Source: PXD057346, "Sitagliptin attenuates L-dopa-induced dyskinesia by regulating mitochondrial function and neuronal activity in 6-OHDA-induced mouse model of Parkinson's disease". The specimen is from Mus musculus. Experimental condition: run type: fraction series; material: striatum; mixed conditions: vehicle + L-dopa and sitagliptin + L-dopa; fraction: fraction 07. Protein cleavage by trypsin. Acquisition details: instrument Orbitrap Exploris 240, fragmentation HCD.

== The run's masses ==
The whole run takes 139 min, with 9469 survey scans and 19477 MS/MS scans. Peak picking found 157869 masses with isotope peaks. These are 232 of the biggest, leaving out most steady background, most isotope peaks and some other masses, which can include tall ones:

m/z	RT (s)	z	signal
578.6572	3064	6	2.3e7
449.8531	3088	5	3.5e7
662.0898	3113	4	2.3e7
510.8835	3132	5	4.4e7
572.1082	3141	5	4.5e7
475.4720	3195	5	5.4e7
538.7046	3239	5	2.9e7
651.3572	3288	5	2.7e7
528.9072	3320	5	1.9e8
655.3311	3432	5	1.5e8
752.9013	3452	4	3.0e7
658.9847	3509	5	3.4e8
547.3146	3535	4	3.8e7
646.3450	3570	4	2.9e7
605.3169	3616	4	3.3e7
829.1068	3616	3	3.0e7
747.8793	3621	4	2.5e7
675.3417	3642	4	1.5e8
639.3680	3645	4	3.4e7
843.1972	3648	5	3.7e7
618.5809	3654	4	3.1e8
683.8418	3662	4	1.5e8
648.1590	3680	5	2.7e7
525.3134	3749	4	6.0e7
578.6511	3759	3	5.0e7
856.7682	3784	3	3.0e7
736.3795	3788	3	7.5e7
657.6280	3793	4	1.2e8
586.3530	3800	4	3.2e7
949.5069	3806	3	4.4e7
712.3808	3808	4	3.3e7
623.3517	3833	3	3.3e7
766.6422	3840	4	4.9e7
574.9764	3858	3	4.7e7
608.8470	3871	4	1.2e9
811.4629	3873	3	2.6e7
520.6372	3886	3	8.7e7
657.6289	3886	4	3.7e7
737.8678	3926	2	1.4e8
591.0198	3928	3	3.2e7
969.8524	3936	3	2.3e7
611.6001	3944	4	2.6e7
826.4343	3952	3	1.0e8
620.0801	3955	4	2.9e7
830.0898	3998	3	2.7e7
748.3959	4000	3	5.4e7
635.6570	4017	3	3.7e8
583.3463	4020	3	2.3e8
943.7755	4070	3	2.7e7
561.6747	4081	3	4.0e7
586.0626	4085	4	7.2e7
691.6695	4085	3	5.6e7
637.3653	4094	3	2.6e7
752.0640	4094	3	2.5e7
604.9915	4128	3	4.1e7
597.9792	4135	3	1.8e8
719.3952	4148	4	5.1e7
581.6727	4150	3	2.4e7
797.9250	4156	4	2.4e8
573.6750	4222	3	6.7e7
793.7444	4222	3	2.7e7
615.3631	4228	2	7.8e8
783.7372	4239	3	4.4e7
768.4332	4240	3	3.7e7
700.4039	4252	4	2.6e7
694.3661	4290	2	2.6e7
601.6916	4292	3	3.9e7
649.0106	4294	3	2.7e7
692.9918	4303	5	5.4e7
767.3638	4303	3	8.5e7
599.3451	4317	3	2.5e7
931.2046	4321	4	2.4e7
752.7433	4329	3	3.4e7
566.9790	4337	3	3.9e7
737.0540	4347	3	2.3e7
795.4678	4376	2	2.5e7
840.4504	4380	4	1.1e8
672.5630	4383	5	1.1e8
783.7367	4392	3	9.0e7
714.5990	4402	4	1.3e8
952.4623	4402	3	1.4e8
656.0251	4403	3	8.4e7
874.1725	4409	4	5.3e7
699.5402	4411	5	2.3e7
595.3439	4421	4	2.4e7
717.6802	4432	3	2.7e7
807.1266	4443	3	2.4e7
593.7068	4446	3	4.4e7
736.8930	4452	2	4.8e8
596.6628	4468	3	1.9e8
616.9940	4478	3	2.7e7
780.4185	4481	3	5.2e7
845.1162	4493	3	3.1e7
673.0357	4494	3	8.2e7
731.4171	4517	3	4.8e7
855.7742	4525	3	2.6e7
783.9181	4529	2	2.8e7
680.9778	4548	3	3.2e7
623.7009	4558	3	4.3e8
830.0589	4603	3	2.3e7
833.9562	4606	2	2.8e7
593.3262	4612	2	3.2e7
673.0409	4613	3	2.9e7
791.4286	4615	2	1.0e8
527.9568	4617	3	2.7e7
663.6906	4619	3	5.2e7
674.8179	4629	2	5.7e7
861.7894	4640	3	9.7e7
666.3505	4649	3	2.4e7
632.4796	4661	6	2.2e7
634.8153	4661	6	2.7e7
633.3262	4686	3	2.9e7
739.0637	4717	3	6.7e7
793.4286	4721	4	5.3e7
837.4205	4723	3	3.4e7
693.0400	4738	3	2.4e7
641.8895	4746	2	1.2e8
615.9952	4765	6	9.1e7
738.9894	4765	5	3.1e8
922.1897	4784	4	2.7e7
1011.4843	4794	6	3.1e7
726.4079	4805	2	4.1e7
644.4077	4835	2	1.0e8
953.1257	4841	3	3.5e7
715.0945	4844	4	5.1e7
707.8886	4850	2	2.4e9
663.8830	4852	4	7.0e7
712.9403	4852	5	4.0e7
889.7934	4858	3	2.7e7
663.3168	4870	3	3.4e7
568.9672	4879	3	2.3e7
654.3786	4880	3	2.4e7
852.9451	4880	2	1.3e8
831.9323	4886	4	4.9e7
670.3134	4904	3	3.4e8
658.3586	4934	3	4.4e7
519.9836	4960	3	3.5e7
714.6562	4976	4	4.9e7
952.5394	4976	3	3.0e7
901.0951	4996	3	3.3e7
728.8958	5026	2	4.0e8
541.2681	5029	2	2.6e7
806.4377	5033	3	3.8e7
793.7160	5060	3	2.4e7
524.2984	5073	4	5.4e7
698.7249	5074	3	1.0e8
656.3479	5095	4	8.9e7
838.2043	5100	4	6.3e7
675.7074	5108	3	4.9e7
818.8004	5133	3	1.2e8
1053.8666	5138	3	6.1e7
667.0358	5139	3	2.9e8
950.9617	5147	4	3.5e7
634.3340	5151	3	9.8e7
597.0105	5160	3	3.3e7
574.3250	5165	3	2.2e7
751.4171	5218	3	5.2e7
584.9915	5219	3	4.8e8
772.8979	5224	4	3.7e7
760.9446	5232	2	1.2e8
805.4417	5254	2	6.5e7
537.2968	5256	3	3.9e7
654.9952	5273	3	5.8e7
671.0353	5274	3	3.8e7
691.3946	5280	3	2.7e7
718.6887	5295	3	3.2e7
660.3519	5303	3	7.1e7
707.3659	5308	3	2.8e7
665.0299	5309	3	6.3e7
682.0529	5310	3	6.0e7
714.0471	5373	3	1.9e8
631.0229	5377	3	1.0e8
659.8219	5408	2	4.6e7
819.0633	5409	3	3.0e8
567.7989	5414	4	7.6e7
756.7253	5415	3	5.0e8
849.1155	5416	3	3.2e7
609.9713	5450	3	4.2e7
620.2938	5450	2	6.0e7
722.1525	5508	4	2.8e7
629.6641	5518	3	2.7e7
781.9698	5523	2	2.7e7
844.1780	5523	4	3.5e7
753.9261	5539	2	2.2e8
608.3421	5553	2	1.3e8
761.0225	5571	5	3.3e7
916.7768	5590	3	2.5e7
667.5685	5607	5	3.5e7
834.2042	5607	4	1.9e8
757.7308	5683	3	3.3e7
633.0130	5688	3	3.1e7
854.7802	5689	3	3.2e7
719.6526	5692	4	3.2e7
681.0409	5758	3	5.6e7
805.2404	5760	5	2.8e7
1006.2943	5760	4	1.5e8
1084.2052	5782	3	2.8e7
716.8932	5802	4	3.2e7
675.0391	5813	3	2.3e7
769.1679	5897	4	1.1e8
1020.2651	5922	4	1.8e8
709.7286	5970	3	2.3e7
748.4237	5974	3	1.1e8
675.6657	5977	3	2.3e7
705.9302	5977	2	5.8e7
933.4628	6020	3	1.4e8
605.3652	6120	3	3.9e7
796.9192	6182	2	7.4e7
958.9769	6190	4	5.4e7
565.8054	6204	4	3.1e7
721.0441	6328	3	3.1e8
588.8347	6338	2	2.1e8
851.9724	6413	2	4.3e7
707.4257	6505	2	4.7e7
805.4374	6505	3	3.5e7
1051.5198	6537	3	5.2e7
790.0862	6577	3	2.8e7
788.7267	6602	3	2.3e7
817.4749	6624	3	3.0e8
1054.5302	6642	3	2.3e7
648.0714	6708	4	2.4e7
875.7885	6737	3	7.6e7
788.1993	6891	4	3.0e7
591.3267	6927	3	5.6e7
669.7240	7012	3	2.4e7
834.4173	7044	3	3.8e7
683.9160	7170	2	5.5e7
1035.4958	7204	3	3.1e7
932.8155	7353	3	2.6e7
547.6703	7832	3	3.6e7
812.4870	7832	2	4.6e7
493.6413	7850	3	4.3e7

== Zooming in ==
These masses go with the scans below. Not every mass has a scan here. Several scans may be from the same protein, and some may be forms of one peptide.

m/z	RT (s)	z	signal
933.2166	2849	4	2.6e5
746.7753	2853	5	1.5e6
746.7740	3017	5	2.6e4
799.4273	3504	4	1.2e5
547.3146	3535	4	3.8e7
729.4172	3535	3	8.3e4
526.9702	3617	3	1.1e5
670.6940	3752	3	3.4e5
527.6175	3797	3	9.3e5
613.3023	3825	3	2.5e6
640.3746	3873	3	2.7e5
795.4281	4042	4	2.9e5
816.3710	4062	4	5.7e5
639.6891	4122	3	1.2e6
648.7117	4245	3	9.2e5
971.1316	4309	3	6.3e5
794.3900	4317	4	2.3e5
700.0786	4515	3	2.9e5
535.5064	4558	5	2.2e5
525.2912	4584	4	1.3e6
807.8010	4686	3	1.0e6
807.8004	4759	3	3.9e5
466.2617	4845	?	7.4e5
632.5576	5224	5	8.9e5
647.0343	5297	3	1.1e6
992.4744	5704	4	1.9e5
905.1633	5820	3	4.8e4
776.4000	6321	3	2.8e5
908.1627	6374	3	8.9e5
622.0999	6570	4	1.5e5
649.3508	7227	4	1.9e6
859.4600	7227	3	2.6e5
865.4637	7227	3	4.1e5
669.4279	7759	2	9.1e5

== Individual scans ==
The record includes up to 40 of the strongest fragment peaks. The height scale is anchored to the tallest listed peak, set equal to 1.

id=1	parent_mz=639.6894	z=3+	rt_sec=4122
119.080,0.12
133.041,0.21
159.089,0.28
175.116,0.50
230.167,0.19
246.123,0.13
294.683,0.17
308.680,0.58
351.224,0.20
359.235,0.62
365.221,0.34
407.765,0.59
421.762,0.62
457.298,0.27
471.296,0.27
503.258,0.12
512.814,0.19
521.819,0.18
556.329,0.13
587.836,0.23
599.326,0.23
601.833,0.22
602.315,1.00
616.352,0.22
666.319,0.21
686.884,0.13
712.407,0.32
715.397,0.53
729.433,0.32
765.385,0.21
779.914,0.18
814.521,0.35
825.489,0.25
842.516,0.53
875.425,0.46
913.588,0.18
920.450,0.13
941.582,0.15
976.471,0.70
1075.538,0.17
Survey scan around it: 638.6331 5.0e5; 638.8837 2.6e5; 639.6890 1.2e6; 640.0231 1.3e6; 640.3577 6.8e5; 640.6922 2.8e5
Candidates:
- (tmt)-RTELLVTC(cam)LGADALR (secure, 99%)
Protein: Mitoguardin 1 (Miga1, Q4QQM5)
Fragment assignments:
- C(cam) immonium, 133.041
- y1, 175.116
- tag ion, 230.167
- b3++, 308.680
- y3, 359.235
- b4++, 365.221
- b5++, 421.762
- b6++, 471.296
- b7-H2O++, 512.814
- b7++, 521.819
- b3-NH3, 599.326
- b8++, 601.833
- y6, 602.315
- b3, 616.352
- b10++, 686.884
- b4-NH3, 712.407
- y7, 715.397
- b4, 729.433
- b12++, 779.914
- a5, 814.521
- b5-NH3, 825.489
- b5, 842.516
- y8, 875.425
- a6, 913.588
- b6, 941.582
- y9, 976.471
- y10, 1075.538

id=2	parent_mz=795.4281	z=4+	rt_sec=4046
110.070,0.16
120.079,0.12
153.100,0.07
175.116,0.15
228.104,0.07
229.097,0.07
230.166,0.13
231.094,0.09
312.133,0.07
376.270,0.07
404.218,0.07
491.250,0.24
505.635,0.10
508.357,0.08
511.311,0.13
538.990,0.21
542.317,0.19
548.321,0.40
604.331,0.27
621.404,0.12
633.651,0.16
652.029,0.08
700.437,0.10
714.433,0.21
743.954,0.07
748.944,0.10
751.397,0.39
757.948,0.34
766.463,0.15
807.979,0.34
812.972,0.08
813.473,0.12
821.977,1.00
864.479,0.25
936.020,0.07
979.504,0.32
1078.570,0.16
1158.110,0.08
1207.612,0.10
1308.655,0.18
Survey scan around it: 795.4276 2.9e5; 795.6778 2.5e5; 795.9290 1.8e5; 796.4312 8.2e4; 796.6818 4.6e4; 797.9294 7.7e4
Candidates:
- (tmt)-K(tmt)K(tmt)APEGESQPMTEVDLFISTQR (secure, 99%)
Protein: Amyloid-beta A4 precursor protein-binding family A member 1 (Apba1, B2RUJ5)
Fragment assignments:
- F immonium, 120.079
- y1, 175.116
- PM internal, 229.097
- tag ion, 230.166
- TE internal, 231.094
- y3, 404.218
- y4, 491.250
- b8+++, 505.635
- b3++, 508.357
- b9+++, 548.321
- y5, 604.331
- b5++, 621.404
- b7++, 714.433
- b8-H2O++, 748.944
- y6, 751.397
- b8++, 757.948
- b9-H2O++, 812.972
- b9-H2O++ isotope, 813.473
- b9++, 821.977
- y7, 864.479
- b11++, 936.020
- y8, 979.504
- y9, 1078.570
- b15++, 1158.110
- y10, 1207.612
- y11, 1308.655

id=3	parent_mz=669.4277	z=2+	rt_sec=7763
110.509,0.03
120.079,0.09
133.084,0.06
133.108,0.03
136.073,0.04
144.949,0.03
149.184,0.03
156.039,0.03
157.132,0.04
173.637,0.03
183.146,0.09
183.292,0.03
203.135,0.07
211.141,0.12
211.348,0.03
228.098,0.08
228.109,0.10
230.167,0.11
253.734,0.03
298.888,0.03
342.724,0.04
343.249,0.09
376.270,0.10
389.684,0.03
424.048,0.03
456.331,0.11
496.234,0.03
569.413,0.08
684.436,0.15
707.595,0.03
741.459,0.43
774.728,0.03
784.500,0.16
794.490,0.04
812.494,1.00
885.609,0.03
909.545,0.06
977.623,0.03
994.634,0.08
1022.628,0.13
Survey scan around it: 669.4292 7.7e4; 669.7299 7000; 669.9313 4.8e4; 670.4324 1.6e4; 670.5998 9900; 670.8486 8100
Candidates:
- (tmt)-LLLDGAPLIAI (secure, 99%)
Protein: Haloacid dehalogenase-like hydrolase domain-containing protein 2 (Hdhd2, Q3UGR5)
Fragment assignments:
- PL-CO internal, 183.146
- y2, 203.135
- PL internal, 211.141
- tag ion, 230.167
- b1, 343.249
- b2, 456.331
- b3, 569.413
- b4, 684.436
- b5, 741.459
- a6, 784.500
- b6-H2O, 794.490
- b6, 812.494
- b7, 909.545
- a8, 994.634
- b8, 1022.628

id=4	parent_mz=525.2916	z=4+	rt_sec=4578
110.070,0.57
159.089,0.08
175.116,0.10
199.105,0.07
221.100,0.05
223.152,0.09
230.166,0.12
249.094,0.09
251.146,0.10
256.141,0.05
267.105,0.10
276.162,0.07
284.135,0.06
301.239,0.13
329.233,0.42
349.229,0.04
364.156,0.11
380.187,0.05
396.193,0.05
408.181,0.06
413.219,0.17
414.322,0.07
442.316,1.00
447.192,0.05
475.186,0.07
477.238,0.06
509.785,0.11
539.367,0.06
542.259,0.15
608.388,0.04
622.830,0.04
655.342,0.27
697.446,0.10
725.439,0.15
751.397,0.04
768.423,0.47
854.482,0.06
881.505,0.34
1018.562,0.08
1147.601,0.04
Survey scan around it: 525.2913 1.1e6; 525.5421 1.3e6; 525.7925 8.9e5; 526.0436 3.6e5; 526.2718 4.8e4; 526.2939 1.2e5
Candidates:
- (tmt)-VLPWEPEHLLLEHTR (secure, 99%)
Protein: Mitoguardin 1 (Miga1, Q4QQM5)
Fragment assignments:
- H immonium, 110.070
- W immonium, 159.089
- y1, 175.116
- HL-CO internal, 223.152
- tag ion, 230.166
- EH-H2O internal, 249.094
- HL internal, 251.146
- PW-CO internal, 256.141
- EH internal, 267.105
- y2, 276.162
- PW internal, 284.135
- a1, 301.239
- b1, 329.233
- PEH internal, 364.156
- EHL internal, 380.187
- y3-NH3, 396.193
- y3, 413.219
- a2, 414.322
- b2, 442.316
- PEHL internal, 477.238
- y8++, 509.785
- b3, 539.367
- y4, 542.259
- y10++, 622.830
- y5, 655.342
- a4, 697.446
- b4, 725.439
- y6-NH3, 751.397
- y6, 768.423
- b5, 854.482
- y7, 881.505
- y8, 1018.562
- y9, 1147.601

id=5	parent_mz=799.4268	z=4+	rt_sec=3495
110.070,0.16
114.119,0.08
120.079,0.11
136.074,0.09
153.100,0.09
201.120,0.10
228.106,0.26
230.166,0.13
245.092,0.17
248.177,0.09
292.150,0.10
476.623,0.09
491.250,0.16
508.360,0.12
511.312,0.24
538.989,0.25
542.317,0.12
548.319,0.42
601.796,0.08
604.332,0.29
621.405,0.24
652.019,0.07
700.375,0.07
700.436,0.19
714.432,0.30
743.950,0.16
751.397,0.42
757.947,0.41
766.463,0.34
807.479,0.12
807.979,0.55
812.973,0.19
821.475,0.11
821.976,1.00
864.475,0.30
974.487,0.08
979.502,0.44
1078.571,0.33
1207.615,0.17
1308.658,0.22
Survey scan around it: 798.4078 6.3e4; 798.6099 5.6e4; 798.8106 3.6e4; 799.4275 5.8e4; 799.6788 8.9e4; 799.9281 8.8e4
Against scan 2, the neutral mass is about 15.99 Da heavier. The peaks in common include that scan's y4, y5, y6, y7, y8, y9, y10 and y11.
Candidates:
- (tmt)-K(tmt)K(tmt)APEGESQPM(ox)TEVDLFISTQR (secure, 99%)
Protein: Amyloid-beta A4 precursor protein-binding family A member 1 (Apba1, B2RUJ5)
Fragment assignments:
- F immonium, 120.079
- IS internal, 201.120
- tag ion, 230.166
- PM(ox) internal, 245.092
- b7+++, 476.623
- y4, 491.250
- b3++, 508.360
- b9+++, 548.319
- y5, 604.332
- b5++, 621.405
- b7++, 714.432
- y6, 751.397
- b8++, 757.947
- b9-H2O++, 812.973
- b9++, 821.976
- y7, 864.475
- y8, 979.502
- y9, 1078.571
- y10, 1207.615
- y11, 1308.658

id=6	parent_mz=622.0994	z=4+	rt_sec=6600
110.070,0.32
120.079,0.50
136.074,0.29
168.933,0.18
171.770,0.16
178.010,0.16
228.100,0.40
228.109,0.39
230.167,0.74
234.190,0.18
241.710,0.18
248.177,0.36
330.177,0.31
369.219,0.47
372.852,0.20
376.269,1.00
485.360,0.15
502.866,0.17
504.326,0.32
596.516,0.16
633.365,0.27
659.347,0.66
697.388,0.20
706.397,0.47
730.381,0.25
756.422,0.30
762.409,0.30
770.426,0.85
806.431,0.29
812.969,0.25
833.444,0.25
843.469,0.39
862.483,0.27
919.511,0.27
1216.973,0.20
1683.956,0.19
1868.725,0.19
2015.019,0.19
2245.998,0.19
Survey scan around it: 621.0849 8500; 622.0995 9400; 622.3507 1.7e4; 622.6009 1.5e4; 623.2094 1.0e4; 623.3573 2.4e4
Candidates:
- (tmt)-SNIDALLGRLEQIAEEQK(tmt) (secure, 99%)
Protein: RNA-binding protein Raly (Raly, Q64012)
Fragment assignments:
- tag ion, 230.167
- y1, 376.269
- y2, 504.326
- y3, 633.365
- b4, 659.347
- b11-H2O++, 697.388
- b11++, 706.397
- b5, 730.381
- y4, 762.409
- b12++, 770.426
- y5, 833.444
- b6, 843.469
- b14++, 862.483

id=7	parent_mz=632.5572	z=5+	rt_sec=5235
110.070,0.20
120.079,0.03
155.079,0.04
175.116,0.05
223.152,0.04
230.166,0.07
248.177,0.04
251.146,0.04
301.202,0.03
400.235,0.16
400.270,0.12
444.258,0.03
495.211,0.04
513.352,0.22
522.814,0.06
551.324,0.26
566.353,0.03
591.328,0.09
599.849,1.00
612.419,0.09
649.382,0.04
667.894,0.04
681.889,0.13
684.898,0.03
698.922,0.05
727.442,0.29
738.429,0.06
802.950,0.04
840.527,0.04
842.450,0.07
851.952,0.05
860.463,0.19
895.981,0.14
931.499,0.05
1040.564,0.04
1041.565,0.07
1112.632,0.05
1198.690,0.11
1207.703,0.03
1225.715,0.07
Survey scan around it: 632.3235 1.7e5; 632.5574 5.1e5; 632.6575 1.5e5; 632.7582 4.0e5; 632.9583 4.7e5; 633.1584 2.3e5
Candidates:
- (tmt)-AVLVDLNGTLHIEDAAVPGAQEALK(tmt)R (secure, 99%)
Protein: Haloacid dehalogenase-like hydrolase domain-containing protein 2 (Hdhd2, Q3UGR5)
Fragment assignments:
- H immonium, 110.070
- PG internal, 155.079
- y1, 175.116
- LH-CO internal, 223.152
- tag ion, 230.166
- LH internal, 251.146
- b1, 301.202
- y9+++, 400.235
- b2, 400.270
- HIED internal, 495.211
- b3, 513.352
- y7++, 522.814
- y8++, 551.324
- y9++, 599.849
- b4, 612.419
- y10++, 649.382
- b11++, 681.889
- y11++, 684.898
- b5, 727.442
- b12++, 738.429
- b13++, 802.950
- b6, 840.527
- y14++, 842.450
- b14-NH3++, 851.952
- b14++, 860.463
- b15++, 895.981
- b16++, 931.499
- b9, 1112.632
- y9, 1198.690
- b10-H2O, 1207.703
- b10, 1225.715

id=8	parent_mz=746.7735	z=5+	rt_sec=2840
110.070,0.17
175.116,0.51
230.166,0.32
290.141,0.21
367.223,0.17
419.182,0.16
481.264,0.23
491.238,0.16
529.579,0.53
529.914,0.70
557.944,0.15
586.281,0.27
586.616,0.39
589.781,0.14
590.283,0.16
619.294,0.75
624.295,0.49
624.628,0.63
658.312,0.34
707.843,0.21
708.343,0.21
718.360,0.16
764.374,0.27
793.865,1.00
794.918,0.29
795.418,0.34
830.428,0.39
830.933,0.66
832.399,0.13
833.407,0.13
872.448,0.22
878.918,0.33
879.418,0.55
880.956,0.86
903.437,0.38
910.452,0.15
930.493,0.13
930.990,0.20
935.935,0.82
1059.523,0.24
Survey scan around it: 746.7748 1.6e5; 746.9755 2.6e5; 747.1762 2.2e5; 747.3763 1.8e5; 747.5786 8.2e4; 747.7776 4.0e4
Candidates:
- (tmt)-HGGPADEERHVGDLGNVTAGK(tmt)DGVANVSIEDR (secure, 99%)
Protein: Superoxide dismutase [Cu-Zn] (Sod1, P08228)
Fragment assignments:
- H immonium, 110.070
- y1, 175.116
- tag ion, 230.166
- y2, 290.141
- b1, 367.223
- y3, 419.182
- b3, 481.264
- b12+++, 491.238
- b13+++, 529.579
- b13+++ isotope, 529.914
- b15+++, 586.281
- b15+++ isotope, 586.616
- b9++, 589.781
- b9++ isotope, 590.283
- y5, 619.294
- b16+++, 624.295
- b16+++ isotope, 624.628
- b10++, 658.312
- b11++, 707.843
- b11++ isotope, 708.343
- y6, 718.360
- b6, 764.374
- b13++, 793.865
- y13++, 794.918
- y13++ isotope, 795.418
- y14++, 830.428
- y14++ isotope, 830.933
- y7, 832.399
- y7 isotope, 833.407
- y15-NH3++, 872.448
- b15++, 878.918
- b15++ isotope, 879.418
- y15++, 880.956
- y8, 903.437
- y16++, 930.493
- y16++ isotope, 930.990
- b16++, 935.935
- y10, 1059.523

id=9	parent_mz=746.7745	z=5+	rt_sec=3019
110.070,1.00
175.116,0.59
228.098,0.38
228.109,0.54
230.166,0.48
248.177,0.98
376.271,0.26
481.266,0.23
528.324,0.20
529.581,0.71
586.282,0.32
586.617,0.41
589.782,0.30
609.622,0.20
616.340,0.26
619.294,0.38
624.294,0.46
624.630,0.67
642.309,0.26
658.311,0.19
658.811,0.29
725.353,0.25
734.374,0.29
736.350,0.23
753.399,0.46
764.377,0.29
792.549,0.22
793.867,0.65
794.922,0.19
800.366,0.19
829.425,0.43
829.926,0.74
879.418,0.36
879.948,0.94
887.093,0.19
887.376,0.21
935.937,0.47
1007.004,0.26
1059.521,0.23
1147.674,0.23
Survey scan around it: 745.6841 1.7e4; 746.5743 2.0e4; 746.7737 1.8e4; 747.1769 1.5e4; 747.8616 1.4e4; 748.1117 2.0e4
The same precursor as scan 8, but 3 min later. Shared peaks include that scan's b13+++, b15+++, b16++, b16+++, y1, y5, y10 and y13++.
Candidates:
- (tmt)-HGGPADEERHVGDLGNVTAGK(tmt)DGVANVSIEDR (probable, 90%)
Protein: Superoxide dismutase [Cu-Zn] (Sod1, P08228)
Fragment assignments:
- H immonium, 110.070
- y1, 175.116
- tag ion, 230.166
- b3, 481.266
- b13+++, 529.581
- b15+++, 586.282
- b15+++ isotope, 586.617
- b9++, 589.782
- y5, 619.294
- b16+++, 624.294
- b16+++ isotope, 624.630
- b10++, 658.311
- b10++ isotope, 658.811
- b12++, 736.350
- b6, 764.377
- b13++, 793.867
- y13++, 794.922
- b16++, 935.937
- y10, 1059.521

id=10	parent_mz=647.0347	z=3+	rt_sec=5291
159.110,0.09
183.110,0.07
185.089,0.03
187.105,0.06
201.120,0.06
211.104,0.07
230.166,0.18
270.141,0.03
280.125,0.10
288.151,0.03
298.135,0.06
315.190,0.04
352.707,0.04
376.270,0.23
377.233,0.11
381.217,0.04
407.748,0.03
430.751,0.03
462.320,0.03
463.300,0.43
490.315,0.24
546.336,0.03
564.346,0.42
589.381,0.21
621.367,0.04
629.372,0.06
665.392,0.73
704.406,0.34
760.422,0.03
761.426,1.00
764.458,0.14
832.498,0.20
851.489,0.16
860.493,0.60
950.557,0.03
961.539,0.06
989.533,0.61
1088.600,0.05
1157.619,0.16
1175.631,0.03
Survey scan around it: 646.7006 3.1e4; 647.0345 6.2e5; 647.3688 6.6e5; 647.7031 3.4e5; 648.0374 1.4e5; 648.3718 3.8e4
Candidates:
- (tmt)-FIVDGVEVSVTTSK(tmt) (secure, 99%)
Protein: STE20-like serine/threonine-protein kinase (Slk, O54988)
Fragment assignments:
- VS-CO internal, 159.110
- VT-H2O internal, 183.110
- VS internal, 187.105
- VT internal, 201.120
- tag ion, 230.166
- SVT-H2O internal, 270.141
- SVT internal, 288.151
- y1, 376.270
- b1, 377.233
- a2, 462.320
- y2, 463.300
- b2, 490.315
- y3-H2O, 546.336
- y3, 564.346
- b3, 589.381
- y4, 665.392
- b4, 704.406
- b5, 761.426
- y5, 764.458
- a6, 832.498
- y6, 851.489
- b6, 860.493
- y7, 950.557
- a7, 961.539
- b7, 989.533
- b8, 1088.600
- b9-H2O, 1157.619
- b9, 1175.631

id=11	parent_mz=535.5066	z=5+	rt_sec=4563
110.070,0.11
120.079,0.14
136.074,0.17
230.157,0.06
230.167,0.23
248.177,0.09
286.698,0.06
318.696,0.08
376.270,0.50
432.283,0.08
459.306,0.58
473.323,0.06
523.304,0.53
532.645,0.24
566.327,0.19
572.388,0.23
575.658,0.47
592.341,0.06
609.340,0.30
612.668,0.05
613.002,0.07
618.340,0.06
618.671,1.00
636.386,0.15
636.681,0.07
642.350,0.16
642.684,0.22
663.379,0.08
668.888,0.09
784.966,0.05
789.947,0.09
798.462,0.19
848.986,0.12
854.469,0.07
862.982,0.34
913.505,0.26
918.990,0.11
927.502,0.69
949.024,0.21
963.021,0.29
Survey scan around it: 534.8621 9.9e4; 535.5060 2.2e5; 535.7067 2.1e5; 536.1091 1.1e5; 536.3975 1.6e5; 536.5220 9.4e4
Candidates:
- (tmt)-RTLQILRENLEEEAIIM(ox)K(tmt) (probable, 90%)
Protein: NADH dehydrogenase [ubiquinone] 1 alpha subcomplex subunit 13 (Ndufa13, Q9ERS2)
Fragment assignments:
- tag ion, 230.167
- y3-CH4SO++, 286.698
- y3++, 318.696
- y1, 376.270
- y2-CH4SO, 459.306
- y2, 523.304
- b11+++, 532.645
- y3-CH4SO, 572.388
- b12+++, 575.658
- b13+++, 618.671
- y3, 636.386
- b14+++, 642.350
- b14+++ isotope, 642.684
- b9-NH3++, 668.888
- b11-NH3++, 789.947
- b11++, 798.462
- b12-NH3++, 854.469
- b12++, 862.982
- b13-NH3++, 918.990
- b13++, 927.502
- b14++, 963.021

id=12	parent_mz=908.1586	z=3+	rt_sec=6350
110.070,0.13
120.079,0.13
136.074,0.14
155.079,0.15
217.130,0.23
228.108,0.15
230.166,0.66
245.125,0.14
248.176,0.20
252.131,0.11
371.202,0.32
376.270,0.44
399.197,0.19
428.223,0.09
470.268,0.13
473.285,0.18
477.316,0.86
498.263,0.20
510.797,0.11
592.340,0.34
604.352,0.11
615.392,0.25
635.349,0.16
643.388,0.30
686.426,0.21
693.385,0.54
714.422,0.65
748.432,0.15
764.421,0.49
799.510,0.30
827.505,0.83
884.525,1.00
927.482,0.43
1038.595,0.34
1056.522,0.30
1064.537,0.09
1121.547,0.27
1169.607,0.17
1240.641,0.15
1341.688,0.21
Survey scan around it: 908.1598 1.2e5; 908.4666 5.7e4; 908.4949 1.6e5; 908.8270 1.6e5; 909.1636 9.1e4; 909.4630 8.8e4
Candidates:
- K(tmt)DGLALGPGPFVTALEYATDTK(tmt) (secure, 98%)
Protein: Haloacid dehalogenase-like hydrolase domain-containing protein 2 (Hdhd2, Q3UGR5)
Fragment assignments:
- F immonium, 120.079
- Y immonium, 136.074
- GP internal, 155.079
- PF-CO internal, 217.130
- tag ion, 230.166
- PF internal, 245.125
- PGP internal, 252.131
- y1, 376.270
- PGPF internal, 399.197
- b2, 473.285
- y2, 477.316
- PGPFV internal, 498.263
- b9-H2O++, 510.797
- y3, 592.340
- a4, 615.392
- b4, 643.388
- a5, 686.426
- y4, 693.385
- b5, 714.422
- y5, 764.421
- a6, 799.510
- b6, 827.505
- b7, 884.525
- y6, 927.482
- b9, 1038.595
- y7, 1056.522
- y8, 1169.607
- y9, 1240.641
- y10, 1341.688

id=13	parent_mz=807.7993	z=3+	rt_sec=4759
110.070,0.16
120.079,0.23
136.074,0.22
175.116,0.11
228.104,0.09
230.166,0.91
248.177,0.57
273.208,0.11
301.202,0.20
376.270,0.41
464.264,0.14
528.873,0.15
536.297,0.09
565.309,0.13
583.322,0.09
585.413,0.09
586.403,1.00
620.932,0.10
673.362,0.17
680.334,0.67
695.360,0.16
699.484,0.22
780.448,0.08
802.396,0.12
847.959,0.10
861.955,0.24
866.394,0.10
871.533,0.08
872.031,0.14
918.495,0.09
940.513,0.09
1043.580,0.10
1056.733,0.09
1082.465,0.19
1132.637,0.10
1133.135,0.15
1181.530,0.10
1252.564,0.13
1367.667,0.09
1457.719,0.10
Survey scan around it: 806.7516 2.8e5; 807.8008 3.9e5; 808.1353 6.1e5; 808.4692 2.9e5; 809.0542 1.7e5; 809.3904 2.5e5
Candidates:
- (tmt)-AYTN(deam)GESEVAIK(tmt)IPIK(tmt) (secure, 99%)
Protein: Sodium/potassium/calcium exchanger 3 (Slc24a3, Q99PD7)
Fragment assignments:
- Y immonium, 136.074
- tag ion, 230.166
- a1, 273.208
- b1, 301.202
- y1, 376.270
- b2, 464.264
- y5++, 528.873
- b3, 565.309
- y6++, 585.413
- y3, 586.403
- y7++, 620.932
- b4, 680.334
- y4, 699.484
- b12++, 861.955
- b6, 866.394
- y12++, 871.533
- y12++ isotope, 872.031
- b13++, 918.495
- y5, 1056.733
- b8, 1082.465
- b9, 1181.530
- b10, 1252.564

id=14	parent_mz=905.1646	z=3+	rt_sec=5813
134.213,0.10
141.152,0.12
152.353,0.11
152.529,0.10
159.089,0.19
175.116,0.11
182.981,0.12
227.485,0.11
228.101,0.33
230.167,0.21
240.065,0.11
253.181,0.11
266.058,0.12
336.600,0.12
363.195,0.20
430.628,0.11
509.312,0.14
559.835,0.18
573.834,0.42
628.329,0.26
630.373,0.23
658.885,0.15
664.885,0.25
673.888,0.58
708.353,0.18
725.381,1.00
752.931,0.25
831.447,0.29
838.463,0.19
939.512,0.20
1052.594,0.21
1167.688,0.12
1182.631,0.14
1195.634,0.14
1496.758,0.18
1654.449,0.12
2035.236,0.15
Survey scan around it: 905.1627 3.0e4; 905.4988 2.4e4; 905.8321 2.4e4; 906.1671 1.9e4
Candidates:
- (tmt)-K(tmt)DLTTELSWELTIPPEVQR (secure, 99%)
Protein: ER membrane protein complex subunit 1 (Emc1, Q8C7X2)
Fragment assignments:
- W immonium, 159.089
- y1, 175.116
- tag ion, 230.167
- y6++, 363.195
- b5++, 509.312
- b6++, 573.834
- y5, 628.329
- b7++, 630.373
- b8-H2O++, 664.885
- b8++, 673.888
- y6-NH3, 708.353
- y6, 725.381
- b10++, 831.447
- y7, 838.463
- y8, 939.512
- y9, 1052.594

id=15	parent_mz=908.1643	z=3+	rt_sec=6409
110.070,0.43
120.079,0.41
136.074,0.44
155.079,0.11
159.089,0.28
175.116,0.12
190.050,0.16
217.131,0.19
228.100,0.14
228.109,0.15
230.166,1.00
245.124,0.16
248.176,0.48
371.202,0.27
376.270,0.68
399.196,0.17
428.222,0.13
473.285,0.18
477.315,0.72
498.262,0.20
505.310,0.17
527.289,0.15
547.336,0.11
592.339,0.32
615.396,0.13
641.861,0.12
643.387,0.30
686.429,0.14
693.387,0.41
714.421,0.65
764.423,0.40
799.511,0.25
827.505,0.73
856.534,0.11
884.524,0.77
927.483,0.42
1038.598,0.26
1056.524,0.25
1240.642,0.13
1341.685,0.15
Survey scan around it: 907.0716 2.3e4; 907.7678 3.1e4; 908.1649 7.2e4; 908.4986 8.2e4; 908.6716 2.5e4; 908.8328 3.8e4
The same precursor as scan 12. The peaks in common include scan 12's y2, y3, y4, y5, y6, y7, y9 and y10.
Candidates:
- K(tmt)DGLALGPGPFVTALEYATDTK(tmt) (secure, 98%)
Protein: Haloacid dehalogenase-like hydrolase domain-containing protein 2 (Hdhd2, Q3UGR5)
Fragment assignments:
- F immonium, 120.079
- Y immonium, 136.074
- GP internal, 155.079
- PF-CO internal, 217.131
- tag ion, 230.166
- PF internal, 245.124
- y1, 376.270
- PGPF internal, 399.196
- b2, 473.285
- y2, 477.315
- PGPFV internal, 498.262
- y3, 592.339
- a4, 615.396
- b11++, 641.861
- b4, 643.387
- a5, 686.429
- y4, 693.387
- b5, 714.421
- y5, 764.423
- a6, 799.511
- b6, 827.505
- a7, 856.534
- b7, 884.524
- y6, 927.483
- b9, 1038.598
- y7, 1056.524
- y9, 1240.642
- y10, 1341.685

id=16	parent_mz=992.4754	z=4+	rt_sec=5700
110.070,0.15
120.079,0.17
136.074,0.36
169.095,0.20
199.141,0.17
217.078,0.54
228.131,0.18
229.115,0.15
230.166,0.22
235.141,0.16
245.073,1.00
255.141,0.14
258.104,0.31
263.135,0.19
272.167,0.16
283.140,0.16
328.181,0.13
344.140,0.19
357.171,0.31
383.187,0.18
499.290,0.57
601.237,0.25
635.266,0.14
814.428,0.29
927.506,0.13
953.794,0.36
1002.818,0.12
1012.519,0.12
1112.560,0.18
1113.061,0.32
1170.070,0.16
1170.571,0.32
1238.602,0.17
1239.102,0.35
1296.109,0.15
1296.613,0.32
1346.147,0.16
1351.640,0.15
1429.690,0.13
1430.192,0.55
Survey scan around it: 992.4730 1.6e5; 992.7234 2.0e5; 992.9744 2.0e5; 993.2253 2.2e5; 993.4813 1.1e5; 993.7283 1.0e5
Candidates: no confident match

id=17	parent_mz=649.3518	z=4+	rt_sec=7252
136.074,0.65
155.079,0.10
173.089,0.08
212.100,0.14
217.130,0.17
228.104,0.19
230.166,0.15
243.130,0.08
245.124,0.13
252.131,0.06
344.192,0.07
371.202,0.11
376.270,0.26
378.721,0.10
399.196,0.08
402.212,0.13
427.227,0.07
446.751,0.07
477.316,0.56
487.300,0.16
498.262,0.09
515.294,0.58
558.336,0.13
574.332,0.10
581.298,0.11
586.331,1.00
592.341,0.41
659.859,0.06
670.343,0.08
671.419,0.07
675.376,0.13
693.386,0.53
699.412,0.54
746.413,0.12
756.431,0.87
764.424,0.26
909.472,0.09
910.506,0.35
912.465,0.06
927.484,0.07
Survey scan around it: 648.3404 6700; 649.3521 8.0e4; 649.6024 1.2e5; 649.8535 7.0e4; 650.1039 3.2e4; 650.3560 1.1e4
Relative to scan 12, the neutral mass is about 128.08 Da lighter. The peaks in common include that scan's y1, y2, y3, y4, y5 and y6. Moved by the same mass: that scan's b6 to 699.412 (b5 here), b7 to 756.431 (b6 here), b9 to 910.506 (b8 here).
Candidates:
- (tmt)-DGLALGPGPFVTALEYATDTK(tmt) (secure, 99%)
Protein: Haloacid dehalogenase-like hydrolase domain-containing protein 2 (Hdhd2, Q3UGR5)
Fragment assignments:
- Y immonium, 136.074
- GP internal, 155.079
- TA internal, 173.089
- GPG internal, 212.100
- PF-CO internal, 217.130
- tag ion, 230.166
- LE internal, 243.130
- PF internal, 245.124
- PGP internal, 252.131
- PFV internal, 344.192
- y1, 376.270
- PGPF internal, 399.196
- b2, 402.212
- y2, 477.316
- a3, 487.300
- PGPFV internal, 498.262
- b3, 515.294
- a4, 558.336
- y3-H2O, 574.332
- b4, 586.331
- y3, 592.341
- a5, 671.419
- y4-H2O, 675.376
- y4, 693.386
- b5, 699.412
- y5-H2O, 746.413
- b6, 756.431
- y5, 764.424
- y6-H2O, 909.472
- b8, 910.506
- y6, 927.484

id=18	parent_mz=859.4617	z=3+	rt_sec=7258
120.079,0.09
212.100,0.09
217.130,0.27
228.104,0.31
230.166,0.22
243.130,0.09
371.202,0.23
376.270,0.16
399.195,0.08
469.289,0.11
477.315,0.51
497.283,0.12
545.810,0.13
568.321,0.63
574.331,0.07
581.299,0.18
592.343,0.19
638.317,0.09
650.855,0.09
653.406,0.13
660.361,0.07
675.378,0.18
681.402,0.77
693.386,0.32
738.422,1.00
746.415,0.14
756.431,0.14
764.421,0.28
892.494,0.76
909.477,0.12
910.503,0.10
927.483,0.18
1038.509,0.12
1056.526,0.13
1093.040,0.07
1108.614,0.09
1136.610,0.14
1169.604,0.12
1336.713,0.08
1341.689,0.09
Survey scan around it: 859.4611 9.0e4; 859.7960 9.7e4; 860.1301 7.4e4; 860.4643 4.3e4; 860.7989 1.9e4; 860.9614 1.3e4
Candidates: unassigned

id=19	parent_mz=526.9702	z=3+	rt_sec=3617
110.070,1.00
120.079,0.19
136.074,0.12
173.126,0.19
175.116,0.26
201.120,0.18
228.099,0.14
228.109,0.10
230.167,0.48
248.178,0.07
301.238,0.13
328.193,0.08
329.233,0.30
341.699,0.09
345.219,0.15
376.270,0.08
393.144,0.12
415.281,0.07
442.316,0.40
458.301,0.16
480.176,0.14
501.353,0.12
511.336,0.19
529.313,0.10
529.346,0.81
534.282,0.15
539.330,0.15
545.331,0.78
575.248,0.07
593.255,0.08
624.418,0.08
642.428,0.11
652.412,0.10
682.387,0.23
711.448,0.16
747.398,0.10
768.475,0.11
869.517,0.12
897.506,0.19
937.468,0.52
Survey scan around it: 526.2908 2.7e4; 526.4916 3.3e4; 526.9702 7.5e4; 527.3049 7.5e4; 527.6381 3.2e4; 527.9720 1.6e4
Candidates:
- (tmt)-VISLS(-h2o)GEHSIIGR (favoured, 75%)
- (tmt)-VISLSGE(-h2o)HSIIGR (outside chance, 10%)
Protein: Superoxide dismutase [Cu-Zn] (Sod1, P08228)
Fragment assignments (first sequence):
- H immonium, 110.070
- IS-CO internal, 173.126
- y1, 175.116
- IS internal, 201.120
- tag ion, 230.167
- a1, 301.238
- y3-NH3, 328.193
- b1, 329.233
- y6++, 341.699
- y3, 345.219
- S(-h2o)GEH internal, 393.144
- b2, 442.316
- y4, 458.301
- a3, 501.353
- b3-H2O, 511.336
- b3, 529.346
- y5, 545.331
- b4-H2O, 624.418
- b4, 642.428
- y6, 682.387
- b5, 711.448
- b6, 768.475
- a7, 869.517
- b7, 897.506
- y9, 937.468

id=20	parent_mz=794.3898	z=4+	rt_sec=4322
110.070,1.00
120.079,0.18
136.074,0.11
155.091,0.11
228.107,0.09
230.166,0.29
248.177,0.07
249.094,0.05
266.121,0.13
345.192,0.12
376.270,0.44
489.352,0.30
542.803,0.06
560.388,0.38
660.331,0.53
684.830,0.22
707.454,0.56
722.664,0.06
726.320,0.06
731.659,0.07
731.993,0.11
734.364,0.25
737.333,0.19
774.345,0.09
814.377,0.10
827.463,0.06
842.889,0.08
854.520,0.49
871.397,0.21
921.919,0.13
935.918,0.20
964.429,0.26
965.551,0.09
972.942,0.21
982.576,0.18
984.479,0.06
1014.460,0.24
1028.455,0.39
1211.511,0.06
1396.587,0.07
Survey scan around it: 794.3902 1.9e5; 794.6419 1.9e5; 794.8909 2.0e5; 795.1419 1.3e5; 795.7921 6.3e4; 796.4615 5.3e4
Candidates:
- (tmt)-DVTDNRAFGYVC(cam)GGEGQHQFFAIK(tmt) (secure, 99%)
Protein: Disabled homolog 2 (Dab2, P98078)
Fragment assignments:
- H immonium, 110.070
- F immonium, 120.079
- Y immonium, 136.074
- tag ion, 230.166
- QH internal, 266.121
- b1, 345.192
- y1, 376.270
- y2, 489.352
- y3, 560.388
- b4, 660.331
- b10++, 684.830
- y4, 707.454
- b18+++, 731.659
- b18+++ isotope, 731.993
- b11++, 734.364
- b19+++, 774.345
- b12++, 814.377
- b13++, 842.889
- y5, 854.520
- b14++, 871.397
- b15++, 935.918
- b16++, 964.429
- y6-NH3, 965.551
- y6, 982.576
- b7-NH3, 984.479
- b17++, 1028.455

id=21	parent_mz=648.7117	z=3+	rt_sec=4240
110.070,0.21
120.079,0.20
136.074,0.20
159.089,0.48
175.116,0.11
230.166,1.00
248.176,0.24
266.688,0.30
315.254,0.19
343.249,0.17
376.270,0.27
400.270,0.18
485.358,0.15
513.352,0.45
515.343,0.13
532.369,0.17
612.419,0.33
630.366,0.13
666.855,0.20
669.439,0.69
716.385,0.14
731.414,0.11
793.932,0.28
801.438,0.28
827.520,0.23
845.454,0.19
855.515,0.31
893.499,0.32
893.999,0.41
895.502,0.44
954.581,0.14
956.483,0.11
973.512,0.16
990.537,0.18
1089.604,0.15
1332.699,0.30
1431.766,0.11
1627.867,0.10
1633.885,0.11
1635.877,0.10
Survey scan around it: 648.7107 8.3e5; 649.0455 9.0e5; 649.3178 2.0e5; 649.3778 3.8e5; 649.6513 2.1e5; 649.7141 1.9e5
Candidates:
- (tmt)-LLNVWQVRSENK(tmt) (favoured, 75%)
- (tmt)-LLNVWVQRSENK(tmt) (outside chance, 15%)
Protein: WD repeat-containing protein 43 (Wdr43, Q6ZQL4), if the peptide is right
Fragment assignments (first sequence):
- W immonium, 159.089
- tag ion, 230.166
- a1, 315.254
- b1, 343.249
- y1, 376.270
- b4, 669.439
- y11++, 801.438
- a5, 827.520
- y5-NH3, 845.454
- b5, 855.515
- y7, 1089.604

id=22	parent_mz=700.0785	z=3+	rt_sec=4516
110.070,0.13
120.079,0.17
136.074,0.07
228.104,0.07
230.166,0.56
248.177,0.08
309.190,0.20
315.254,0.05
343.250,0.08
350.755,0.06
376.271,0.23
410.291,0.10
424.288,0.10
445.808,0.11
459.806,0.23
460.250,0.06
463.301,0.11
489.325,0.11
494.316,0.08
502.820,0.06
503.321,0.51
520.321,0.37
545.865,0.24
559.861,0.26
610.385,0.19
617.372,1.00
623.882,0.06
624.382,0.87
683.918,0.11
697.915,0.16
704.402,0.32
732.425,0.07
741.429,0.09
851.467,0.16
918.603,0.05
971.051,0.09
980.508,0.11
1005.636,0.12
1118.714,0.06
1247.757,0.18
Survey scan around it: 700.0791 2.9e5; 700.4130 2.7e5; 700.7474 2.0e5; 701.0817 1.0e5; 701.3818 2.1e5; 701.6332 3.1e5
Candidates:
- (tmt)-IK(tmt)FASLEFSPGSK(tmt) (secure, 99%)
Protein: ER membrane protein complex subunit 1 (Emc1, Q8C7X2)
Fragment assignments:
- F immonium, 120.079
- tag ion, 230.166
- y4++, 309.190
- a1, 315.254
- b1, 343.250
- b2++, 350.755
- y1, 376.271
- b3++, 424.288
- b4++, 459.806
- y2, 463.301
- b5-H2O++, 494.316
- b5++, 503.321
- y3, 520.321
- b6++, 559.861
- y4, 617.372
- b7++, 624.382
- b8++, 697.915
- y5, 704.402
- b9-H2O++, 732.425
- b9++, 741.429
- y6, 851.467
- b4, 918.603
- y7, 980.508
- b5, 1005.636
- b6, 1118.714
- b7, 1247.757

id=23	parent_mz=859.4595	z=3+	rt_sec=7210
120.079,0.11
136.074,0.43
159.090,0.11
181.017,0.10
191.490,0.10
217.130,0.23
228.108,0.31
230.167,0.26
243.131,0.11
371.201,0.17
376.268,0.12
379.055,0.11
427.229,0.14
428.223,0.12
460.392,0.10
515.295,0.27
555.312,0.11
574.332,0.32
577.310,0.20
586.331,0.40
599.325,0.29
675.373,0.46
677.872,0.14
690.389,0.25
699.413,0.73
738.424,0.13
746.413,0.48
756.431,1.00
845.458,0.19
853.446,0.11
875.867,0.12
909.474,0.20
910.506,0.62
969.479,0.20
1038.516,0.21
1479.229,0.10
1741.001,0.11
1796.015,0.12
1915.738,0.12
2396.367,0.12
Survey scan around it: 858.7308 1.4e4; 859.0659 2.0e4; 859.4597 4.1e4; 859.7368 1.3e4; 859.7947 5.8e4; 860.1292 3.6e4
Relative to scan 17, the neutral mass is about 18.02 Da lighter. Shared peaks include scan 17's b3, b4, b5, b6, b8 and y1. Shifted by that mass: scan 17's y3 to 574.332, y4 to 675.373, y5 to 746.413, y6 to 909.474.
Candidates:
- (tmt)-DGLALGPGPFVTALEYATDT(-h2o)K(tmt) (uncertain, 50%)
- (tmt)-DGLALGPGPFVTALEYATD(-h2o)TK(tmt) (outside chance, 35%)
- another sequence or form (outside chance, 15%)
Protein: Haloacid dehalogenase-like hydrolase domain-containing protein 2 (Hdhd2, Q3UGR5)
Fragment assignments (first sequence):
- F immonium, 120.079
- Y immonium, 136.074
- tag ion, 230.167
- LE internal, 243.131
- y1, 376.268
- b3, 515.295
- y3, 574.332
- b4, 586.331
- y4, 675.373
- b5, 699.413
- b6-H2O, 738.424
- y5, 746.413
- b6, 756.431
- y14-H2O++, 853.446
- y6, 909.474
- b8, 910.506
- y7, 1038.516

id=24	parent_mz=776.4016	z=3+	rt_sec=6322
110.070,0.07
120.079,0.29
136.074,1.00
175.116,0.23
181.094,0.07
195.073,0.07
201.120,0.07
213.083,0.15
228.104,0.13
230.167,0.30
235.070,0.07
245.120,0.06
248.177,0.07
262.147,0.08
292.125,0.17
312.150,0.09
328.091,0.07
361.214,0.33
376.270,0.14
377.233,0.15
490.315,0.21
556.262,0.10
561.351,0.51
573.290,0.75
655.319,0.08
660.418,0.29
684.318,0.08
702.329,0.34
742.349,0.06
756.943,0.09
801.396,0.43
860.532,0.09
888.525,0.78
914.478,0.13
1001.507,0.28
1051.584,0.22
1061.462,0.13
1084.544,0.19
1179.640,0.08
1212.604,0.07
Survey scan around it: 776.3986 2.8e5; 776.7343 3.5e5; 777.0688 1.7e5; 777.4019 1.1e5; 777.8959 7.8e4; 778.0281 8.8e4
Candidates:
- (tmt)-FLAVDIYQM(ox)SLVEPDVSR (secure, 99%)
Protein: Protein CLEC16A (Clec16a, Q80U30)
Fragment assignments:
- F immonium, 120.079
- Y immonium, 136.074
- y1, 175.116
- SL internal, 201.120
- PD internal, 213.083
- tag ion, 230.167
- M(ox)S internal, 235.070
- y2-NH3, 245.120
- y2, 262.147
- YQ internal, 292.125
- PDV internal, 312.150
- y3, 361.214
- b1, 377.233
- b2, 490.315
- y5-NH3, 556.262
- b3, 561.351
- y5, 573.290
- b4, 660.418
- y6-H2O, 684.318
- y6, 702.329
- y7, 801.396
- a6, 860.532
- b6, 888.525
- y8, 914.478
- y9, 1001.507
- b7, 1051.584
- y10-CH4SO, 1084.544
- b8, 1179.640
- y11-CH4SO, 1212.604

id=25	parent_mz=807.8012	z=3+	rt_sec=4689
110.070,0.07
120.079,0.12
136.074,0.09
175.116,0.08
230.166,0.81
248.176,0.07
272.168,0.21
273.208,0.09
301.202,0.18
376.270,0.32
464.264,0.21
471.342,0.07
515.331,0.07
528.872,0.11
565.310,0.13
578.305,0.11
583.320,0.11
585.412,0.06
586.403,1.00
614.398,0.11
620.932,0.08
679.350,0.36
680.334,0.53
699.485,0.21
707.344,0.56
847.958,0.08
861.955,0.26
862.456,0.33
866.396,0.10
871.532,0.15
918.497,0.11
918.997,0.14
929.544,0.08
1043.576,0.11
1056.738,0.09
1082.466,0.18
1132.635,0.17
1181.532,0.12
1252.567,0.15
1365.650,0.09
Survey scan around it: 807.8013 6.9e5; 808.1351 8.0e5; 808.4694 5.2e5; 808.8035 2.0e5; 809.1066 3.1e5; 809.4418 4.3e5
The same precursor as scan 13. The peaks in common include scan 13's y1, y3, y4, y5, y5++, y6++, y7++ and y12++.
Candidates:
- (tmt)-AYTN(deam)GESEVAIK(tmt)IPIK(tmt) (secure, 99%)
Protein: Sodium/potassium/calcium exchanger 3 (Slc24a3, Q99PD7)
Fragment assignments:
- Y immonium, 136.074
- tag ion, 230.166
- a1, 273.208
- b1, 301.202
- y1, 376.270
- b2, 464.264
- y2-H2O, 471.342
- y5++, 528.872
- b3, 565.310
- y6++, 585.412
- y3, 586.403
- y7++, 620.932
- b4, 680.334
- y4, 699.485
- b12++, 861.955
- b12++ isotope, 862.456
- b6, 866.396
- y12++, 871.532
- b13++, 918.497
- b13++ isotope, 918.997
- y5, 1056.738
- b8, 1082.466
- b9, 1181.532
- b10, 1252.567
- b11, 1365.650

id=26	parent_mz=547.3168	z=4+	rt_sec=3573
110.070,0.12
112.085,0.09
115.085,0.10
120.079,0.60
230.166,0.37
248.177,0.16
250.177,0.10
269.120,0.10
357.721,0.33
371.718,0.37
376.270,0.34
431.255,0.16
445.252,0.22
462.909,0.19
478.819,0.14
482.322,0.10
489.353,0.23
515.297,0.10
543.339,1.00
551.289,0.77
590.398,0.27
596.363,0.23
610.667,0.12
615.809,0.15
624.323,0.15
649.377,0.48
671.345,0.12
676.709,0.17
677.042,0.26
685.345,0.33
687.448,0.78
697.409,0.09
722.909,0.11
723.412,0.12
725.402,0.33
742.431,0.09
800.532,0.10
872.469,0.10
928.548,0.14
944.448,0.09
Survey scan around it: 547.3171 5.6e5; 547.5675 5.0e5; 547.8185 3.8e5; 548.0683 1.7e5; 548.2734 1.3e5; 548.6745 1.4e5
Candidates:
- (tmt)-LRNEFPDERIPTLK(tmt) (secure, 99%)
Protein: Glycerophosphodiester phosphodiesterase 1 (Gde1, Q9JL56)
Fragment assignments:
- R-NH3 immonium, 112.085
- F immonium, 120.079
- tag ion, 230.166
- b2++, 250.177
- b4++, 371.718
- y1, 376.270
- b5++, 445.252
- b9+++, 462.909
- y6++, 478.819
- b2-NH3, 482.322
- y2, 489.353
- y7++, 543.339
- b7++, 551.289
- y3, 590.398
- b3-NH3, 596.363
- b8++, 615.809
- y9++, 649.377
- b9-NH3++, 685.345
- y4, 687.448
- y10++, 722.909
- y10++ isotope, 723.412
- b4-NH3, 725.402
- b4, 742.431
- y5, 800.532
- b5-NH3, 872.469

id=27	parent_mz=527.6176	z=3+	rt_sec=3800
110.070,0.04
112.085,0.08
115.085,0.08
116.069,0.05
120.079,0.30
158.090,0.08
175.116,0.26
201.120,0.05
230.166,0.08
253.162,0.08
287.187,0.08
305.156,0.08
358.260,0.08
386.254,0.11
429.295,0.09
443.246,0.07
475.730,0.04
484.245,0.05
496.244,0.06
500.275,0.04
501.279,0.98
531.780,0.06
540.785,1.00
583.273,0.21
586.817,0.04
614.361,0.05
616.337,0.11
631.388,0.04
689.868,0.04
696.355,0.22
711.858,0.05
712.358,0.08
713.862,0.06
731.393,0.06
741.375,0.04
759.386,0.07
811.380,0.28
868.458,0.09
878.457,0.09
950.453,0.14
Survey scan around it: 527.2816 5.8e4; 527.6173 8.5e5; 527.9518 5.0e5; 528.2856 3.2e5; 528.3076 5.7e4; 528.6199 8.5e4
Candidates:
- (tmt)-GVDIRDLSSSFR (secure, 99%)
Protein: MICAL-like protein 1 (Micall1, Q8BGT6)
Fragment assignments:
- R-NH3 immonium, 112.085
- F immonium, 120.079
- y1-NH3, 158.090
- y1, 175.116
- LS internal, 201.120
- tag ion, 230.166
- b1, 287.187
- y2-NH3, 305.156
- a2, 358.260
- b2, 386.254
- b6++, 443.246
- y8-NH3++, 475.730
- y8++, 484.245
- y4, 496.244
- b3, 501.279
- y9-H2O++, 531.780
- y9++, 540.785
- y5, 583.273
- b9++, 586.817
- b4, 614.361
- y6, 696.355
- y7, 811.380
- b6-NH3, 868.458
- y8-NH3, 950.453

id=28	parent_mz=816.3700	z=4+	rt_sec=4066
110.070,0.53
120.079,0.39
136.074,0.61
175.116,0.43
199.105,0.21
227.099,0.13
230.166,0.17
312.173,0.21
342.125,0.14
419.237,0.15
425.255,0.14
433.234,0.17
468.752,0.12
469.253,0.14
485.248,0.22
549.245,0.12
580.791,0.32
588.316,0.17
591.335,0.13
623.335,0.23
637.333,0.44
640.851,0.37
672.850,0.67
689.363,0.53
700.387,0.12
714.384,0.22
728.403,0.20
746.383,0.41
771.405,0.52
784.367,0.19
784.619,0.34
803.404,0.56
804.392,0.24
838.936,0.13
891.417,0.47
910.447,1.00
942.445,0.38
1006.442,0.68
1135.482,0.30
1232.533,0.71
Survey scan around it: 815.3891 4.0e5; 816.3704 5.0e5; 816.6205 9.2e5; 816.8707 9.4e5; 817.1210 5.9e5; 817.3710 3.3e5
Candidates:
- (tmt)-GM(ox)DIERVNIAFNYDM(ox)PEDSDTYLHR (secure, 99%)
Protein: Spliceosome RNA helicase Ddx39b (Ddx39b, Q9Z1N5)
Fragment assignments:
- H immonium, 110.070
- F immonium, 120.079
- Y immonium, 136.074
- y1, 175.116
- PE-CO internal, 199.105
- PE internal, 227.099
- tag ion, 230.166
- y2, 312.173
- PED internal, 342.125
- y3, 425.255
- b3-CH4SO, 485.248
- b3, 549.245
- b8++, 580.791
- y4, 588.316
- b9++, 637.333
- b10++, 672.850
- y5, 689.363
- b11++, 746.383
- b12++, 803.404
- y6, 804.392
- y7, 891.417
- b14++, 942.445
- y8, 1006.442
- y9, 1135.482
- y10, 1232.533

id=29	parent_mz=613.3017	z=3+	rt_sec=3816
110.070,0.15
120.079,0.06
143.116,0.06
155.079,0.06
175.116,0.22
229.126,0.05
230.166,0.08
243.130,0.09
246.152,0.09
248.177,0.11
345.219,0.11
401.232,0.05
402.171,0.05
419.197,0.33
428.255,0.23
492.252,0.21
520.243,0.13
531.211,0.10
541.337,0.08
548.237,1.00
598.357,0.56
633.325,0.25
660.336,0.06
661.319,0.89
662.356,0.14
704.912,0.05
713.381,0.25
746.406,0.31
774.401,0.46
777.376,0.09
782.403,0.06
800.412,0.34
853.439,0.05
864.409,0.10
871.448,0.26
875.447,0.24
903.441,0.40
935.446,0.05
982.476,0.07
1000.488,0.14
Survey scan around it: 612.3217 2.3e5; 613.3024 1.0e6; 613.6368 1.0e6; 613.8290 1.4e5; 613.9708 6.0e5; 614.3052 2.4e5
Candidates: no reliable match

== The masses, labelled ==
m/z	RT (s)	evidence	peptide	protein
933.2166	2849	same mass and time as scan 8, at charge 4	(tmt)-HGGPADEERHVGDLGNVTAGK(tmt)DGVANVSIEDR	Sod1
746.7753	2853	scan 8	(tmt)-HGGPADEERHVGDLGNVTAGK(tmt)DGVANVSIEDR	Sod1
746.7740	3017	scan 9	(tmt)-HGGPADEERHVGDLGNVTAGK(tmt)DGVANVSIEDR	Sod1
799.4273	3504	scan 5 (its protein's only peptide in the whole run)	(tmt)-K(tmt)K(tmt)APEGESQPM(ox)TEVDLFISTQR	Apba1 (rests on one peptide)
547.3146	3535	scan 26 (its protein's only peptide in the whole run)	(tmt)-LRNEFPDERIPTLK(tmt)	Gde1 (rests on one peptide)
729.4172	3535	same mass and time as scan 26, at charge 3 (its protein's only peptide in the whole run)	(tmt)-LRNEFPDERIPTLK(tmt)	Gde1 (rests on one peptide)
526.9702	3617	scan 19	(tmt)-VISLS(-h2o)GEHSIIGR (site uncertain)	Sod1
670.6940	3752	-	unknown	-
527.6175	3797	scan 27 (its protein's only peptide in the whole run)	(tmt)-GVDIRDLSSSFR	Micall1 (rests on one peptide)
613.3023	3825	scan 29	unknown	-
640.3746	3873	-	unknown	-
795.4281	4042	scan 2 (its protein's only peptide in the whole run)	(tmt)-K(tmt)K(tmt)APEGESQPMTEVDLFISTQR	Apba1 (rests on one peptide)
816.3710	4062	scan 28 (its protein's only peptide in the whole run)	(tmt)-GM(ox)DIERVNIAFNYDM(ox)PEDSDTYLHR	Ddx39b (rests on one peptide)
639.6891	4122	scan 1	(tmt)-RTELLVTC(cam)LGADALR	Miga1
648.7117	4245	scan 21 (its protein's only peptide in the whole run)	(tmt)-LLNVWQVRSENK(tmt) (uncertain)	Wdr43, if the peptide is right (rests on one peptide)
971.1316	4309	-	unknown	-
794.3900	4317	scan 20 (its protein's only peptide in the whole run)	(tmt)-DVTDNRAFGYVC(cam)GGEGQHQFFAIK(tmt)	Dab2 (rests on one peptide)
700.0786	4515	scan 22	(tmt)-IK(tmt)FASLEFSPGSK(tmt)	Emc1
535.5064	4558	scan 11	(tmt)-RTLQILRENLEEEAIIM(ox)K(tmt)	Ndufa13
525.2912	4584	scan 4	(tmt)-VLPWEPEHLLLEHTR	Miga1
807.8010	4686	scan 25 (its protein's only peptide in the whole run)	(tmt)-AYTN(deam)GESEVAIK(tmt)IPIK(tmt)	Slc24a3 (rests on one peptide)
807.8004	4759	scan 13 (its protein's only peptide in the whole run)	(tmt)-AYTN(deam)GESEVAIK(tmt)IPIK(tmt)	Slc24a3 (rests on one peptide)
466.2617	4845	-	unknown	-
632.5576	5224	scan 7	(tmt)-AVLVDLNGTLHIEDAAVPGAQEALK(tmt)R	Hdhd2
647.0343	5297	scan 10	(tmt)-FIVDGVEVSVTTSK(tmt)	Slk
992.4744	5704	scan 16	unknown	-
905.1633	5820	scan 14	(tmt)-K(tmt)DLTTELSWELTIPPEVQR	Emc1
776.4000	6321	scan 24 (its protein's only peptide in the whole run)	(tmt)-FLAVDIYQM(ox)SLVEPDVSR	Clec16a (rests on one peptide)
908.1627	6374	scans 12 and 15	K(tmt)DGLALGPGPFVTALEYATDTK(tmt)	Hdhd2
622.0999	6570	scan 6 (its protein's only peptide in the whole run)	(tmt)-SNIDALLGRLEQIAEEQK(tmt)	Raly (rests on one peptide)
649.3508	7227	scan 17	(tmt)-DGLALGPGPFVTALEYATDTK(tmt)	Hdhd2
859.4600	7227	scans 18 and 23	(tmt)-DGLALGPGPFVTALEYATDT(-h2o)K(tmt) (site uncertain)	Hdhd2
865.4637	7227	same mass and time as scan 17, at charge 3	(tmt)-DGLALGPGPFVTALEYATDTK(tmt)	Hdhd2
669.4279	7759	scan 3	(tmt)-LLLDGAPLIAI	Hdhd2

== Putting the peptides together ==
- Scans 1 and 4: 2 peptides of Mitoguardin 1 (Miga1, Q4QQM5). These scans cover residues 72-86 and 563-577 of its 600 residues.
- Scans 3, 7, 12, 15, 17 and 23: 4 peptides of Haloacid dehalogenase-like hydrolase domain-containing protein 2 (Hdhd2, Q3UGR5). These scans cover residues 9-34, 133-143 and 152-173 of its 259 residues.
- Scans 8, 9 and 19: 2 peptides of Superoxide dismutase [Cu-Zn] (Sod1, P08228). These scans cover residues 72-116 of its 154 residues.
- Scans 14 and 22: 2 peptides of ER membrane protein complex subunit 1 (Emc1, Q8C7X2). These scans cover residues 41-53 and 692-710 of its 997 residues.